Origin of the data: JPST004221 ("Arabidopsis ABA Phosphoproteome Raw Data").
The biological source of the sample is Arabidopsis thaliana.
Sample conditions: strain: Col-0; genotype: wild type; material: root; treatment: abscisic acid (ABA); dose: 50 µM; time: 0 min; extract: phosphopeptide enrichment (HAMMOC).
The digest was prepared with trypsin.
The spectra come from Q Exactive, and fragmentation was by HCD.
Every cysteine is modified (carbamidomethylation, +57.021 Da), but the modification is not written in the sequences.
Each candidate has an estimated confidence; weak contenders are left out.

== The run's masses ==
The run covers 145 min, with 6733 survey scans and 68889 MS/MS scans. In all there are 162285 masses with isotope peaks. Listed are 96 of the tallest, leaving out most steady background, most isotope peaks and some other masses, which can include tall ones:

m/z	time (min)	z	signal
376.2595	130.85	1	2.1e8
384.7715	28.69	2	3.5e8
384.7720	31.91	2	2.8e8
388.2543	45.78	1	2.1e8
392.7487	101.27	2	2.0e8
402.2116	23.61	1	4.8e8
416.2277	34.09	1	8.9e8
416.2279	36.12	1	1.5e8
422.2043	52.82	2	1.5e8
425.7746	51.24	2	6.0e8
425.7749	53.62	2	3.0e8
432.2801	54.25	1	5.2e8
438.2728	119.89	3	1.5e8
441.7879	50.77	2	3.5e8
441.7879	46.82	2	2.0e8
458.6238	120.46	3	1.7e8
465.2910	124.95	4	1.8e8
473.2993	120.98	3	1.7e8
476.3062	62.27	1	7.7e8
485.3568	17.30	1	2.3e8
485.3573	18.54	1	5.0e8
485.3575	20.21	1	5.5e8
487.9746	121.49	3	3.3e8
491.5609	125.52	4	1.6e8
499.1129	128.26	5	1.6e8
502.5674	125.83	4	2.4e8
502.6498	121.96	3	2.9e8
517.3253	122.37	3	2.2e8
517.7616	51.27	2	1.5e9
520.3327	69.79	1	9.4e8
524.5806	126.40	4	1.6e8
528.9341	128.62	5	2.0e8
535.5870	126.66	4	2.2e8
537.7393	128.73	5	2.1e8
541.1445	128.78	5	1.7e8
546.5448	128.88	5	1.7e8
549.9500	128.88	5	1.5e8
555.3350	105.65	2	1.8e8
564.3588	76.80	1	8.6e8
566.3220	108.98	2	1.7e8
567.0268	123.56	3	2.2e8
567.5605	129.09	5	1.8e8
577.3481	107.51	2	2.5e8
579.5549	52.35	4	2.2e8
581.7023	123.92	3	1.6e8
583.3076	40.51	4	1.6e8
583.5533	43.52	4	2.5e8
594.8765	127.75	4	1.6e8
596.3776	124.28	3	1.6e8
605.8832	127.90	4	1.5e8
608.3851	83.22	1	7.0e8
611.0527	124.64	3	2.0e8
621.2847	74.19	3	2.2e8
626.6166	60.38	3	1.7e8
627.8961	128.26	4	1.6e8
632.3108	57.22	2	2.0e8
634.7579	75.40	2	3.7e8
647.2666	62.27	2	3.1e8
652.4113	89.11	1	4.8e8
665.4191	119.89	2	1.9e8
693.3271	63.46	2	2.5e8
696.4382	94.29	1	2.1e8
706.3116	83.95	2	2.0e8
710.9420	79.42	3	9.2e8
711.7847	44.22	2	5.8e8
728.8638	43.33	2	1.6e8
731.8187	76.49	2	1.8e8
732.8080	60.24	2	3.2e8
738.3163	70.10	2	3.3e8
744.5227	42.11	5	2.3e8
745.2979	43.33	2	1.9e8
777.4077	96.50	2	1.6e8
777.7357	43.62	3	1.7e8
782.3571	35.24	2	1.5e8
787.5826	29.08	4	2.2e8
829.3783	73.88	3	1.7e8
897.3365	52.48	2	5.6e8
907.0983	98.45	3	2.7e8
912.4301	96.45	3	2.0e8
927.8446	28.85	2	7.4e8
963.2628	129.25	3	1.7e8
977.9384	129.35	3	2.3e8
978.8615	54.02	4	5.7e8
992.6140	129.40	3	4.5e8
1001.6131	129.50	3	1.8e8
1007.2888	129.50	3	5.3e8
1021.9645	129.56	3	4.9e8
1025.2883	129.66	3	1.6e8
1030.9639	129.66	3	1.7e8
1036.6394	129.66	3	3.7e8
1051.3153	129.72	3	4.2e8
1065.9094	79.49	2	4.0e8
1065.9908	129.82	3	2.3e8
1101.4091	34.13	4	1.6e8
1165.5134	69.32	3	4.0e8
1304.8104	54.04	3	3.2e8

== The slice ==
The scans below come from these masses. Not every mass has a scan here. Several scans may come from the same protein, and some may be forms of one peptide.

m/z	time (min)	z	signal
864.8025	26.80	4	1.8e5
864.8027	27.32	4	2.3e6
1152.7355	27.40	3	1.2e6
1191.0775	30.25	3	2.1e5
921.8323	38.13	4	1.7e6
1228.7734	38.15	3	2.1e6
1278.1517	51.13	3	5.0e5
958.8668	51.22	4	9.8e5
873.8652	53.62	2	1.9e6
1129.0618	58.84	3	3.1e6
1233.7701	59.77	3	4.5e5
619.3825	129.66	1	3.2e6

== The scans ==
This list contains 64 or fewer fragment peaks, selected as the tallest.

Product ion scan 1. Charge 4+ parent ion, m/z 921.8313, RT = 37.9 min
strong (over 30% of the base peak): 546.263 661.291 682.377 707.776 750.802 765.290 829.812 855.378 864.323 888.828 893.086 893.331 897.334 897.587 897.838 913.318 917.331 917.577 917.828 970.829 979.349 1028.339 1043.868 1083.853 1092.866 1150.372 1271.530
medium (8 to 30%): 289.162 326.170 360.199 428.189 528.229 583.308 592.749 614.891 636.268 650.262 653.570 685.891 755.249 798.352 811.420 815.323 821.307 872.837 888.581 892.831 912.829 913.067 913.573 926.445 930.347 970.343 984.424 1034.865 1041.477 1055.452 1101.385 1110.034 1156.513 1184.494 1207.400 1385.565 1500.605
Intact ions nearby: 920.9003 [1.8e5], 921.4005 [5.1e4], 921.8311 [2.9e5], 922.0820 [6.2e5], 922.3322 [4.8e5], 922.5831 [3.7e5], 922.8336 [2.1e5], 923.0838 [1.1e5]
Peak annotations: y3 +GGR 289.162; y4 +A 360.199; y6 +GE 546.263; y7 +D 661.291; y8 +H 798.352; y9 +G 855.378; y9++ 428.189; y11 +AE 1055.452; y11++ 528.229; y12 +E 1184.494; y12++ 592.749; y13++ +D 650.262; y14++ +D 707.776; y15++ +D 765.290; y16++ +E 829.812; y17++ +S[Phospho] 913.318; y18++ +D 970.829; y19++ +D 1028.339; y19+++ 685.891; y20++ +E 1092.866; y21++ +D 1150.372; y22++ +N 1207.400; y30+++ 1110.034; b5 583.308; b6 +V 682.377; b7 +E 811.420; b8 +D 926.445; b9 +D 1041.477; b11 +DD 1271.530; b11++ 636.268; b12 +N 1385.565; b13 +D 1500.605; b13++ 750.802; b14++ +E 815.323; b15++ +D 872.837; b16++ +D 930.347; y19-H3PO4++ 979.349; y20-H3PO4++ 1043.868; y20-H2O++ 1083.853; y21-H3PO4++ 1101.385; b15-NH3++ 864.323; precursor-H3PO4++++ 897.334; precursor-H2O++++ 917.331; precursor-NH3++++ 917.577; int PEV 326.170; precursor-H3PO4++++ isotope 897.587; precursor-H3PO4++++ 2nd isotope 897.838; precursor-NH3++++ isotope 917.828
Call: LDKPEVEDDDDNDEDDS[Phospho]EDDDEAEGHDGEAGGR
Assignment confidence: 99%

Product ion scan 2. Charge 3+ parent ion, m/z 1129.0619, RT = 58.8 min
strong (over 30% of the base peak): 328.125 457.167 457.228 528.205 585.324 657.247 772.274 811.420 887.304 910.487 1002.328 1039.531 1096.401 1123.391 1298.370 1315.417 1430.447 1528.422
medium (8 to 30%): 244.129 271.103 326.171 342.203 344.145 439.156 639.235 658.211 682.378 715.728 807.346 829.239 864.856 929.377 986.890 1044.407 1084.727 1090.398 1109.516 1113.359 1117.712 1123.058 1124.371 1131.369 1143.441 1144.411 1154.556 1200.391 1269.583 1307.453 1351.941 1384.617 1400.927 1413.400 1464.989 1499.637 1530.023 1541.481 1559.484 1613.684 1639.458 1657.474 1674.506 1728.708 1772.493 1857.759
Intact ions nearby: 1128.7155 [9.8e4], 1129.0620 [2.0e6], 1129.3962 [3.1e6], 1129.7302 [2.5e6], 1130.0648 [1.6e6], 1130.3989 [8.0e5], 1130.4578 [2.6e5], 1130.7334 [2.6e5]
Peak annotations: y2 +HD 271.103; y3 +G 328.125; y4 +E 457.167; y5 +A 528.205; y6 +E 657.247; y7 +D 772.274; y8 +D 887.304; y9 +D 1002.328; y10 +E 1131.369; y11 +S[Phospho] 1298.370; y12 +D 1413.400; y13 +D 1528.422; y14 +E 1657.474; y14++ 829.239; y15 +D 1772.493; y24++ 1400.927; b3 +IDL 342.203; b4 +D 457.228; b5 +K 585.324; b6 +P 682.378; b7 +E 811.420; b8 +V 910.487; b9 +E 1039.531; b10 +D 1154.556; b11 +D 1269.583; b12 +D 1384.617; b13 +D 1499.637; b14 +N 1613.684; b14++ 807.346; b15 +D 1728.708; b15++ 864.856; b16 +E 1857.759; b16++ 929.377; b17++ +D 986.890; b18++ +D 1044.407; b22++ 1307.453; y4-H2O 439.156; y6-H2O 639.235; y10-H2O 1113.359; y11-H3PO4 1200.391; y12-H3PO4 1315.417; y12-H3PO4++ 658.211; y13-H3PO4 1430.447; y13-H3PO4++ 715.728; y14-H3PO4 1559.484; y14-H2O 1639.458; y15-H3PO4 1674.506; y24-H3PO4++ 1351.941; b20-H3PO4++ 1143.441; precursor-H3PO4+++ 1096.401; precursor-H2O+++ 1123.058; precursor-NH3+++ 1123.391; int DK 244.129; int PEV 326.171; int DLD 344.145
Call: IDLDKPEVEDDDDNDEDDS[Phospho]EDDDEAEGHD
Assignment confidence: 99%

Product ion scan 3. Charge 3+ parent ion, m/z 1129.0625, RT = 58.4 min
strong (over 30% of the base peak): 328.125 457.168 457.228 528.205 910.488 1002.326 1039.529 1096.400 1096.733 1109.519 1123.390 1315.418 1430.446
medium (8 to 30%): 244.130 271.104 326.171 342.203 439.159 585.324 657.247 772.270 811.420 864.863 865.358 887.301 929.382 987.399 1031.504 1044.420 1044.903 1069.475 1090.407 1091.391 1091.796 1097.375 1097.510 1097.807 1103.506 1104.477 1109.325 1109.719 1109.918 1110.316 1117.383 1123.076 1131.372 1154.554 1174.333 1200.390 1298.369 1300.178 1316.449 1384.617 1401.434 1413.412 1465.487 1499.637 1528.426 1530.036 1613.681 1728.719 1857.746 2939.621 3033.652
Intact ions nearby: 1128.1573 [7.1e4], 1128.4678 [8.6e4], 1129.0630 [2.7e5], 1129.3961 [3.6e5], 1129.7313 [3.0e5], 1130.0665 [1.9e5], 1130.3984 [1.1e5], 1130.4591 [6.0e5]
The same precursor as scan 2 and at about the same time. Recurring here: scan 2's y5, y6, y7, y8, y9, y10, y11 and y13.
Peak annotations: y2 +HD 271.104; y3 +G 328.125; y4 +E 457.168; y5 +A 528.205; y6 +E 657.247; y7 +D 772.270; y8 +D 887.301; y9 +D 1002.326; y10 +E 1131.372; y11 +S[Phospho] 1298.369; y13 +DD 1528.426; b3 +IDL 342.203; b4 +D 457.228; b5 +K 585.324; b7 +PE 811.420; b8 +V 910.488; b9 +E 1039.529; b10 +D 1154.554; b12 +DD 1384.617; b13 +D 1499.637; b14 +N 1613.681; b15 +D 1728.719; b15++ 864.863; b16 +E 1857.746; b16++ 929.382; y4-H2O 439.159; y11-H3PO4 1200.390; y12-H3PO4 1315.418; y13-H3PO4 1430.446; y27-H3PO4++ 1530.036; precursor-H3PO4+++ 1096.400; precursor-NH3+++ 1123.390; int DK 244.130; int PEV 326.171; b15++ isotope 865.358; precursor-H3PO4+++ isotope 1096.733
Call: IDLDKPEVEDDDDNDEDDS[Phospho]EDDDEAEGHD
Assignment confidence: 99%

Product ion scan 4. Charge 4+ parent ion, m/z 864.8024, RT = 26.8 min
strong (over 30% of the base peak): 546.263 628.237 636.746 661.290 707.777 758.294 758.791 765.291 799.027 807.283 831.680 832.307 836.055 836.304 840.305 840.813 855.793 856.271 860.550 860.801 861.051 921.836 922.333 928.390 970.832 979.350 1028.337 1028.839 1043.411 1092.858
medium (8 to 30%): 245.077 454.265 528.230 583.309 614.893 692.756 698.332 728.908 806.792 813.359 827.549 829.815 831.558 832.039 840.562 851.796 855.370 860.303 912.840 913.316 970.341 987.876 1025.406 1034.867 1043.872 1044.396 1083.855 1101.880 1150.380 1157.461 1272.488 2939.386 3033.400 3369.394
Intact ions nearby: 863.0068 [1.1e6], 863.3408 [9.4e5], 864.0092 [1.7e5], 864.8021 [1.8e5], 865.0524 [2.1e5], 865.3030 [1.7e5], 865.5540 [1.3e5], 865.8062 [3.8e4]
Against scan 1, this peptide measures about 228.12 Da lighter. The peaks in common include scan 1's y14++, y15++, y16++, y17++, y18++, y19++, y20++ and y21++. Moved by the same mass: scan 1's b6 to 454.265 (b4 here), b7 to 583.309 (b5 here), b8 to 698.332 (b6 here), b9 to 813.359 (b7 here), b11 to 1043.411 (b9 here).
Peak annotations: y6 546.263; y7 +D 661.290; y9 +GH 855.370; y11++ +AE 528.230; y14++ +DDE 707.777; y15++ +D 765.291; y16++ +E 829.815; y17++ +S[Phospho] 913.316; y18++ +D 970.832; y19++ +D 1028.337; y20++ +E 1092.858; y20+++ 728.908; y21++ +D 1150.380; b4 454.265; b5 +E 583.309; b6 +D 698.332; b7 +D 813.359; b8 +D 928.390; b9 +D 1043.411; b10 +N 1157.461; b11 +D 1272.488; b11++ 636.746; y18-H3PO4++ 921.836; y19-H3PO4++ 979.350; y20-H3PO4++ 1043.872; y20-H2O++ 1083.855; b9-H2O 1025.406; b11-NH3++ 628.237; b12-NH3++ 692.756; b14-H2O++ 807.283; precursor-H3PO4++++ 840.305; precursor-H2O++++ 860.303; precursor-NH3++++ 860.550; int ED 245.077; precursor-H3PO4++++ isotope 840.562; precursor-H3PO4++++ 2nd isotope 840.813; precursor-NH3++++ isotope 860.801; precursor-NH3++++ 2nd isotope 861.051; y18-H3PO4++ isotope 922.333; y19++ isotope 1028.839
Call: KPEVEDDDDNDEDDS[Phospho]EDDDEAEGHDGEAGGR
Assignment confidence: 98%

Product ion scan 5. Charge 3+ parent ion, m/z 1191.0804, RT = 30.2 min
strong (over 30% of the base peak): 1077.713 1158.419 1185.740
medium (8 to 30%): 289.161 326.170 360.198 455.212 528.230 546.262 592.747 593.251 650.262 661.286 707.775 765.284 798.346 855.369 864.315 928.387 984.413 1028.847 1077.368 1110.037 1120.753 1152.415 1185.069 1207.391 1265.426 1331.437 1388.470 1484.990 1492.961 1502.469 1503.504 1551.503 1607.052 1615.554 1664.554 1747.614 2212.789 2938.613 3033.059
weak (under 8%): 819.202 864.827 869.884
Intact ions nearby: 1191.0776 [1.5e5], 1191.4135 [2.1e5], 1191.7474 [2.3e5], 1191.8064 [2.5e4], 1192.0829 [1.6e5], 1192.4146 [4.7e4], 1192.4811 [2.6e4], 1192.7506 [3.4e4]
Compared with scan 1, this peptide measures about 113.08 Da lighter. Shared peaks include scan 1's y9, y11++, y12++, y13++, y14++, y15++, y22++ and y30+++. Moved by the same mass: that scan's b9 to 928.387 (b8 here).
Peak annotations: y3 +GGR 289.161; y4 +A 360.198; y6 +GE 546.262; y7 +D 661.286; y8 +H 798.346; y9 +G 855.369; y10 +E 984.413; y11++ +A 528.230; y12++ +E 592.747; y13++ +D 650.262; y14++ +D 707.775; y15++ +D 765.284; y22++ 1207.391; y28++ 1551.503; y30++ +PE 1664.554; y30+++ 1110.037; b8 928.387; y17-H3PO4++ 864.315; y27-H2O++ 1492.961; y30-H3PO4++ 1615.554; precursor-H3PO4+++ 1158.419; precursor-H2O+++ 1185.069; int PEV 326.170; int PEVE 455.212; y12++ isotope 593.251
Call: DKPEVEDDDDNDEDDS[Phospho]EDDDEAEGHDGEAGGR
Assignment confidence: 99%

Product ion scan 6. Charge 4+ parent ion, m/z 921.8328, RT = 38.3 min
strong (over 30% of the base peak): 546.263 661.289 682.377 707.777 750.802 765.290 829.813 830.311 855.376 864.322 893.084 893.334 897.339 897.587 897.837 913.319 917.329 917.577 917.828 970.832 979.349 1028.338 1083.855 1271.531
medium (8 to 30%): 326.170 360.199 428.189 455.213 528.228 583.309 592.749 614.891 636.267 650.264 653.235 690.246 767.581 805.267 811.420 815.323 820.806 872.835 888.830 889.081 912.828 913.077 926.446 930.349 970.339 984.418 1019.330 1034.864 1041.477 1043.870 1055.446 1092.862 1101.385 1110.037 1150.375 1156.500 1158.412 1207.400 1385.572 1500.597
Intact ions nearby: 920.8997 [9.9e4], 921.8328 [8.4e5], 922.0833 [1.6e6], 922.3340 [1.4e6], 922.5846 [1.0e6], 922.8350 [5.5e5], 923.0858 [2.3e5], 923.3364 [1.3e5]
The same precursor as scan 1 and at about the same time. Shared peaks include that scan's y16++, y17++, y18++, y19++, y20++, y21++, y22++ and y30+++.
Peak annotations: y4 360.199; y6 +GE 546.263; y7 +D 661.289; y9 +GH 855.376; y9++ 428.189; y10 +E 984.418; y11 +A 1055.446; y11++ 528.228; y12++ +E 592.749; y13++ +D 650.264; y14++ +D 707.777; y15++ +D 765.290; y16++ +E 829.813; y17++ +S[Phospho] 913.319; y18++ +D 970.832; y19++ +D 1028.338; y20++ +E 1092.862; y21++ +D 1150.375; y22++ +N 1207.400; y22+++ 805.267; y30+++ 1110.037; b5 583.309; b6 +V 682.377; b7 +E 811.420; b8 +D 926.446; b9 +D 1041.477; b10 +D 1156.500; b11 +D 1271.531; b11++ 636.267; b12 +N 1385.572; b13 +D 1500.597; b13++ 750.802; b14++ +E 815.323; b15++ +D 872.835; b16++ +D 930.349; y16-H2O++ 820.806; y19-H3PO4++ 979.349; y19-H2O++ 1019.330; y20-H3PO4++ 1043.870; y20-H2O++ 1083.855; y21-H3PO4++ 1101.385; y22-H3PO4++ 1158.412; b8-NH3++ 455.213; b15-NH3++ 864.322; precursor-H3PO4++++ 897.339; precursor-H2O++++ 917.329; precursor-NH3++++ 917.577; int PEV 326.170; y16++ isotope 830.311; precursor-H3PO4++++ isotope 897.587; precursor-H3PO4++++ 2nd isotope 897.837; precursor-NH3++++ isotope 917.828
Call: LDKPEVEDDDDNDEDDS[Phospho]EDDDEAEGHDGEAGGR
Assignment confidence: 99%

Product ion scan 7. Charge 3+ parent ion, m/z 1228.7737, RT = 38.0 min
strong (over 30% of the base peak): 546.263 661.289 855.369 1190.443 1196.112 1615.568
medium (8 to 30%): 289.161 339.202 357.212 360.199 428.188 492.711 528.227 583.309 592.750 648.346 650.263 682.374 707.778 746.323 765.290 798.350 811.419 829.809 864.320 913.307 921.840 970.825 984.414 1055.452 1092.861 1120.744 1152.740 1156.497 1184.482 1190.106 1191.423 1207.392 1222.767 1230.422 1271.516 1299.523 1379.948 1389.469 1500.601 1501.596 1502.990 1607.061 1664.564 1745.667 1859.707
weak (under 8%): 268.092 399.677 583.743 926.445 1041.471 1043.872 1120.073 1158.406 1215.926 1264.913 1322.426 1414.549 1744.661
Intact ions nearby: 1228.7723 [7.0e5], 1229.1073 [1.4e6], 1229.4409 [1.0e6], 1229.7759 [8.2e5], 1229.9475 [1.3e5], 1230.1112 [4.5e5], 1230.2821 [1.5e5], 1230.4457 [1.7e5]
The same neutral mass as scan 6, at another charge and at about the same time. Recurring here: that scan's y13++, y14++, y15++, y16++, y17++, y18++, y20++ and y22++.
Peak annotations: y3 +GGR 289.161; y4 +A 360.199; y6 +GE 546.263; y7 +D 661.289; y8 +H 798.350; y8++ 399.677; y9 +G 855.369; y9++ 428.188; y10 +E 984.414; y10++ 492.711; y11 +A 1055.452; y11++ 528.227; y12 +E 1184.482; y12++ 592.750; y13 +D 1299.523; y13++ 650.263; y14 +D 1414.549; y14++ 707.778; y15++ +D 765.290; y16++ +E 829.809; y17++ +S[Phospho] 913.307; y18++ +D 970.825; y20++ +ED 1092.861; y22++ +ND 1207.392; y23++ +D 1264.913; y24++ +D 1322.426; y25++ +D 1379.948; y30++ 1664.564; y31+++ +K 1152.740; b3 +LDK 357.212; b5 +PE 583.309; b6 +V 682.374; b7 +E 811.419; b8 +D 926.445; b9 +D 1041.471; b10 +D 1156.497; b11 +D 1271.516; b13 +ND 1500.601; b15 +ED 1744.661; b16 +D 1859.707; y12-H2O++ 583.743; y20-H3PO4++ 1043.872; y22-H3PO4++ 1158.406; y23-H3PO4++ 1215.926; y30-H3PO4++ 1615.568; b3-H2O 339.202; b15-NH3++ 864.320; b16-NH3++ 921.840; precursor-H3PO4+++ 1196.112; precursor-H2O+++ 1222.767; b13 isotope 1501.596; b15 isotope 1745.667
Call: LDKPEVEDDDDNDEDDS[Phospho]EDDDEAEGHDGEAGGR
Assignment confidence: 99%

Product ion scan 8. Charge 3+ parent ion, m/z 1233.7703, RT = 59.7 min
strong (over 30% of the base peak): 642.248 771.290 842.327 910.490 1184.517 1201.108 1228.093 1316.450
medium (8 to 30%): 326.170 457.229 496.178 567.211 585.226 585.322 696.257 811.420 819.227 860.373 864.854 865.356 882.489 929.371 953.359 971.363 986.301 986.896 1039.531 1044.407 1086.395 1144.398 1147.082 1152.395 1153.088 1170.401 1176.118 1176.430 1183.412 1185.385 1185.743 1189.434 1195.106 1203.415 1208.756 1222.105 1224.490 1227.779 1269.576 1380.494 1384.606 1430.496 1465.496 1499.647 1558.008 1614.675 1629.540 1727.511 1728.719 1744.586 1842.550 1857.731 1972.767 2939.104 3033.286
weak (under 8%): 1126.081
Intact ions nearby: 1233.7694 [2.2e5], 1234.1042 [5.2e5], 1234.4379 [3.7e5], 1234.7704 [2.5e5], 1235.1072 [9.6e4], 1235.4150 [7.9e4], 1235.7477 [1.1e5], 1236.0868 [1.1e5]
Against scan 3, the neutral mass is about 314.12 Da heavier. Recurring here: that scan's b8, b9, b12, b13, b15, b15++, b16 and b16++. Shifted by that mass: scan 3's y2 to 585.226 (y6 here), y3 to 642.248 (y7 here), y4 to 771.290 (y8 here), y5 to 842.327 (y9 here), y6 to 971.363 (y10 here).
Peak annotations: y6 585.226; y7 +G 642.248; y8 +E 771.290; y9 +A 842.327; y10 +E 971.363; y11 +D 1086.395; y13 +DD 1316.450; y16 +DS[Phospho]E 1727.511; y17 +D 1842.550; y18++ +E 986.301; y28++ 1558.008; b4 457.229; b5 +K 585.322; b7 +PE 811.420; b8 +V 910.490; b9 +E 1039.531; b11 +DD 1269.576; b12 +D 1384.606; b13 +D 1499.647; b15 +ND 1728.719; b15++ 864.854; b16 +E 1857.731; b16++ 929.371; b17 +D 1972.767; b17++ 986.896; b18++ +D 1044.407; y6-H2O 567.211; y10-H2O 953.359; y12-H2O 1183.412; y16-H3PO4 1629.540; y17-H3PO4 1744.586; b24-H3PO4++ 1380.494; a8 882.489; precursor-H3PO4+++ 1201.108; precursor-H2O+++ 1227.779; precursor-NH3+++ 1228.093; int PEV 326.170; b15++ isotope 865.356
Call: IDLDKPEVEDDDDNDEDDS[Phospho]EDDDEAEGHDGEAG
Assignment confidence: 99%

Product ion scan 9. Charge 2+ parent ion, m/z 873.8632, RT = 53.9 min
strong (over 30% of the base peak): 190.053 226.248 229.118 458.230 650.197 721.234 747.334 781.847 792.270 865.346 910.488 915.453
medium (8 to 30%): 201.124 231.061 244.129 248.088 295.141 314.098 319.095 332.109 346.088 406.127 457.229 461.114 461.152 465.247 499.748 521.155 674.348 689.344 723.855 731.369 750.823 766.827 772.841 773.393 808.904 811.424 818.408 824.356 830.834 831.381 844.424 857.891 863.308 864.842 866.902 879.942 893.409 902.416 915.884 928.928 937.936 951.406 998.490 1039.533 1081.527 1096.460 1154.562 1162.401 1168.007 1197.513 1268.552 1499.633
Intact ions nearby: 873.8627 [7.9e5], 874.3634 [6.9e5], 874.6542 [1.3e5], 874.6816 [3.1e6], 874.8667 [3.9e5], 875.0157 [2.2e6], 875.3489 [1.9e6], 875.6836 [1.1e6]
Compared with scan 2, this peptide measures about 1638.45 Da lighter. Recurring here: that scan's b4, b7, b8, b9, b10 and b13.
Peak annotations: y2 +ND 248.088; y10 1162.401; b2 +ID 229.118; b4 +LD 457.229; b7 +KPE 811.424; b8 +V 910.488; b9 +E 1039.533; b10 +D 1154.562; b13 +DDD 1499.633; y2-NH3 231.061; y3-NH3 346.088; y4-NH3 461.114; a2 201.124; precursor-NH3++ 865.346
Call: IDLDKPEVEDDDDND
Assignment confidence: 99%

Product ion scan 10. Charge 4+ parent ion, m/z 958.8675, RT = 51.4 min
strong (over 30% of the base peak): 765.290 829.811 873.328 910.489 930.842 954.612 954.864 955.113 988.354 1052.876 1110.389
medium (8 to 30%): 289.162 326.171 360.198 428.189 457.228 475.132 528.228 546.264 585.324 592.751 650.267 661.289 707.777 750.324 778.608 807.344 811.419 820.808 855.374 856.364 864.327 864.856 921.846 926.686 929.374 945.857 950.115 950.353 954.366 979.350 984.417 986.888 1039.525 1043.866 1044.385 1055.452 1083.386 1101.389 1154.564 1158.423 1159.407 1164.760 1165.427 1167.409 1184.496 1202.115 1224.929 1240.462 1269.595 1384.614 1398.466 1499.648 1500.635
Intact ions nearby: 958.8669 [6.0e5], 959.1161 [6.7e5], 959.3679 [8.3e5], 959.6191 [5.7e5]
Compared with scan 9, the neutral mass is about 2085.73 Da heavier. Recurring here: that scan's b4, b7, b8, b9, b10 and b13.
Peak annotations: y3 +GGR 289.162; y4 +A 360.198; y6 +GE 546.264; y7 +D 661.289; y9 +GH 855.374; y9++ 428.189; y10 +E 984.417; y11 +A 1055.452; y11++ 528.228; y12 +E 1184.496; y12++ 592.751; y13++ +D 650.267; y14++ +D 707.777; y15++ +D 765.290; y16++ +E 829.811; y17++ +S 873.328; y18++ +D 930.842; y19++ +D 988.354; y20++ +E 1052.876; y21++ +D 1110.389; y22++ +N 1167.409; y22+++ 778.608; y23++ +D 1224.929; y30+++ 1083.386; y33+++ +LDK 1202.115; y34+++ +D 1240.462; b4 457.228; b5 +K 585.324; b7 +PE 811.419; b8 +V 910.489; b9 +E 1039.525; b10 +D 1154.564; b11 +D 1269.595; b12 +D 1384.614; b13 +D 1499.648; b13++ 750.324; b14++ +N 807.344; b15++ +D 864.856; b16++ +E 929.374; b17++ +D 986.888; b31+++ 1158.423; y16-H2O++ 820.808; y17-H2O++ 864.327; y18-H2O++ 921.846; y19-H2O++ 979.350; y20-H2O++ 1043.866; y21-H2O++ 1101.389; precursor-H2O++++ 954.366; precursor-NH3++++ 954.612; int PEV 326.171; int EDDD 475.132; precursor-NH3++++ isotope 954.864; precursor-NH3++++ 2nd isotope 955.113
Call: IDLDKPEVEDDDDNDEDDSEDDDEAEGHDGEAGGR
Assignment confidence: 99%

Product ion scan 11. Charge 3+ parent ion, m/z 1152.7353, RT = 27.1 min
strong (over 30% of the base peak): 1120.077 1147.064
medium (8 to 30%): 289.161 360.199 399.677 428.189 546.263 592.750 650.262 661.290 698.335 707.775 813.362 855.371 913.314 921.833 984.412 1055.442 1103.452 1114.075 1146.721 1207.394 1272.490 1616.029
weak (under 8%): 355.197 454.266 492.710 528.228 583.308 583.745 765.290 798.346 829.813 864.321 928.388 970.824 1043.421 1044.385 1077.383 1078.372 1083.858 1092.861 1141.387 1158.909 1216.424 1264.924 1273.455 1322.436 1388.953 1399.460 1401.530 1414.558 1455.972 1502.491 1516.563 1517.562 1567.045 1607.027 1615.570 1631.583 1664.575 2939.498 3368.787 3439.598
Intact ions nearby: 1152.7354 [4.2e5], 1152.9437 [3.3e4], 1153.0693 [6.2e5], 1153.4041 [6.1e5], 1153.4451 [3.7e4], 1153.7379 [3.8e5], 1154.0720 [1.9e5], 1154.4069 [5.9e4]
Same neutral mass as scan 4, in a different charge state and at about the same time. Recurring here: scan 4's y9, y11++, y14++, y15++, y16++, y17++, y18++ and y20++.
Peak annotations: y3 +GGR 289.161; y4 +A 360.199; y6 +GE 546.263; y7 +D 661.290; y8 +H 798.346; y8++ 399.677; y9 +G 855.371; y9++ 428.189; y10 +E 984.412; y10++ 492.710; y11 +A 1055.442; y11++ 528.228; y12++ +E 592.750; y13++ +D 650.262; y14 +D 1414.558; y14++ 707.775; y15++ +D 765.290; y16++ +E 829.813; y17++ +S[Phospho] 913.314; y18++ +D 970.824; y20++ +ED 1092.861; y22++ +ND 1207.394; y29++ 1616.029; b3 +KPE 355.197; b4 +V 454.266; b5 +E 583.308; b6 +D 698.335; b7 +D 813.362; b8 +D 928.388; b9 +D 1043.421; b11 +ND 1272.490; b12 +E 1401.530; b13 +D 1516.563; b14 +D 1631.583; b25++ 1455.972; y12-H2O++ 583.745; y17-H3PO4++ 864.321; y18-H3PO4++ 921.833; y20-H2O++ 1083.858; y29-H3PO4++ 1567.045; y29-H2O++ 1607.027; y30-H3PO4++ 1615.570; precursor-H3PO4+++ 1120.077; precursor-H2O+++ 1146.721; precursor-NH3+++ 1147.064; b13 isotope 1517.562
Call: KPEVEDDDDNDEDDS[Phospho]EDDDEAEGHDGEAGGR
Assignment confidence: 99%

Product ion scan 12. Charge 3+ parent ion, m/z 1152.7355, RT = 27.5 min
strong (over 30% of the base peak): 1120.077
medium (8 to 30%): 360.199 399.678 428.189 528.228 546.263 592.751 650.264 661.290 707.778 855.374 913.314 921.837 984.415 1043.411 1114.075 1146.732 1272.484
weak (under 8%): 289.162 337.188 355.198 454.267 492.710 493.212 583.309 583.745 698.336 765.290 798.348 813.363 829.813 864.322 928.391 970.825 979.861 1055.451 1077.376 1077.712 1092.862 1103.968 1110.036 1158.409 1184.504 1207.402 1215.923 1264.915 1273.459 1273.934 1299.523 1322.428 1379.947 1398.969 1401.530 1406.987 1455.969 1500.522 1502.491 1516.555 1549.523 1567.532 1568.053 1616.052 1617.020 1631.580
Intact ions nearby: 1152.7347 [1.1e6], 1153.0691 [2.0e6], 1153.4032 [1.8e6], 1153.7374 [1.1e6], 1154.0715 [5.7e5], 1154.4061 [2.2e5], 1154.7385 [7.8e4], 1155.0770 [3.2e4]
Same precursor as scan 11 and at about the same time. Shared peaks include that scan's y13++, y14++, y15++, y16++, y17++, y18++, y20++ and y22++.
Peak annotations: y3 +GGR 289.162; y4 +A 360.199; y6 +GE 546.263; y7 +D 661.290; y8 +H 798.348; y8++ 399.678; y9 +G 855.374; y9++ 428.189; y10 +E 984.415; y10++ 492.710; y11 +A 1055.451; y11++ 528.228; y12 +E 1184.504; y12++ 592.751; y13 +D 1299.523; y13++ 650.264; y14++ +D 707.778; y15++ +D 765.290; y16++ +E 829.813; y17++ +S[Phospho] 913.314; y18++ +D 970.825; y20++ +ED 1092.862; y22++ +ND 1207.402; y23++ +D 1264.915; y24++ +D 1322.428; y25++ +D 1379.947; y30+++ 1110.036; b3 +KPE 355.198; b4 +V 454.267; b5 +E 583.309; b6 +D 698.336; b7 +D 813.363; b8 +D 928.391; b9 +D 1043.411; b11 +ND 1272.484; b12 +E 1401.530; b13 +D 1516.555; b14 +D 1631.580; b25++ 1455.969; y12-H2O++ 583.745; y17-H3PO4++ 864.322; y18-H3PO4++ 921.837; y22-H3PO4++ 1158.409; y23-H3PO4++ 1215.923; b3-H2O 337.188; b25-H3PO4++ 1406.987; precursor-H3PO4+++ 1120.077; precursor-H2O+++ 1146.732; y10++ isotope 493.212
Call: KPEVEDDDDNDEDDS[Phospho]EDDDEAEGHDGEAGGR
Assignment confidence: 99%

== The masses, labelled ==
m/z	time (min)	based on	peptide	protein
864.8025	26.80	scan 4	KPEVEDDDDNDEDDS[Phospho]EDDDEAEGHDGEAGGR	At5g13850
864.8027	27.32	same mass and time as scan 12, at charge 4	KPEVEDDDDNDEDDS[Phospho]EDDDEAEGHDGEAGGR	At5g13850
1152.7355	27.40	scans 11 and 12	KPEVEDDDDNDEDDS[Phospho]EDDDEAEGHDGEAGGR	At5g13850
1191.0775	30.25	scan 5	DKPEVEDDDDNDEDDS[Phospho]EDDDEAEGHDGEAGGR	At5g13850
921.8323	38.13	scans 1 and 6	LDKPEVEDDDDNDEDDS[Phospho]EDDDEAEGHDGEAGGR	At5g13850
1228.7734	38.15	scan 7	LDKPEVEDDDDNDEDDS[Phospho]EDDDEAEGHDGEAGGR	At5g13850
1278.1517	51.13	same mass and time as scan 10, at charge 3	IDLDKPEVEDDDDNDEDDSEDDDEAEGHDGEAGGR	At5g13850
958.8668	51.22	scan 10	IDLDKPEVEDDDDNDEDDSEDDDEAEGHDGEAGGR	At5g13850
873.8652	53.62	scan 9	IDLDKPEVEDDDDND	At5g13850
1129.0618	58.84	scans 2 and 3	IDLDKPEVEDDDDNDEDDS[Phospho]EDDDEAEGHD	At5g13850
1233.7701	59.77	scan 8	IDLDKPEVEDDDDNDEDDS[Phospho]EDDDEAEGHDGEAG	At5g13850
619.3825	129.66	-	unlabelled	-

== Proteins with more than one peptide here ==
- Scans 1, 2, 3, 4, 5, 6, 7, 8, 9, 10, 11 and 12: 7 peptides of Nascent polypeptide-associated complex subunit alpha-like protein 3 (At5g13850, Q6ICZ8). These scans cover residues 18-52 of its 204 residues.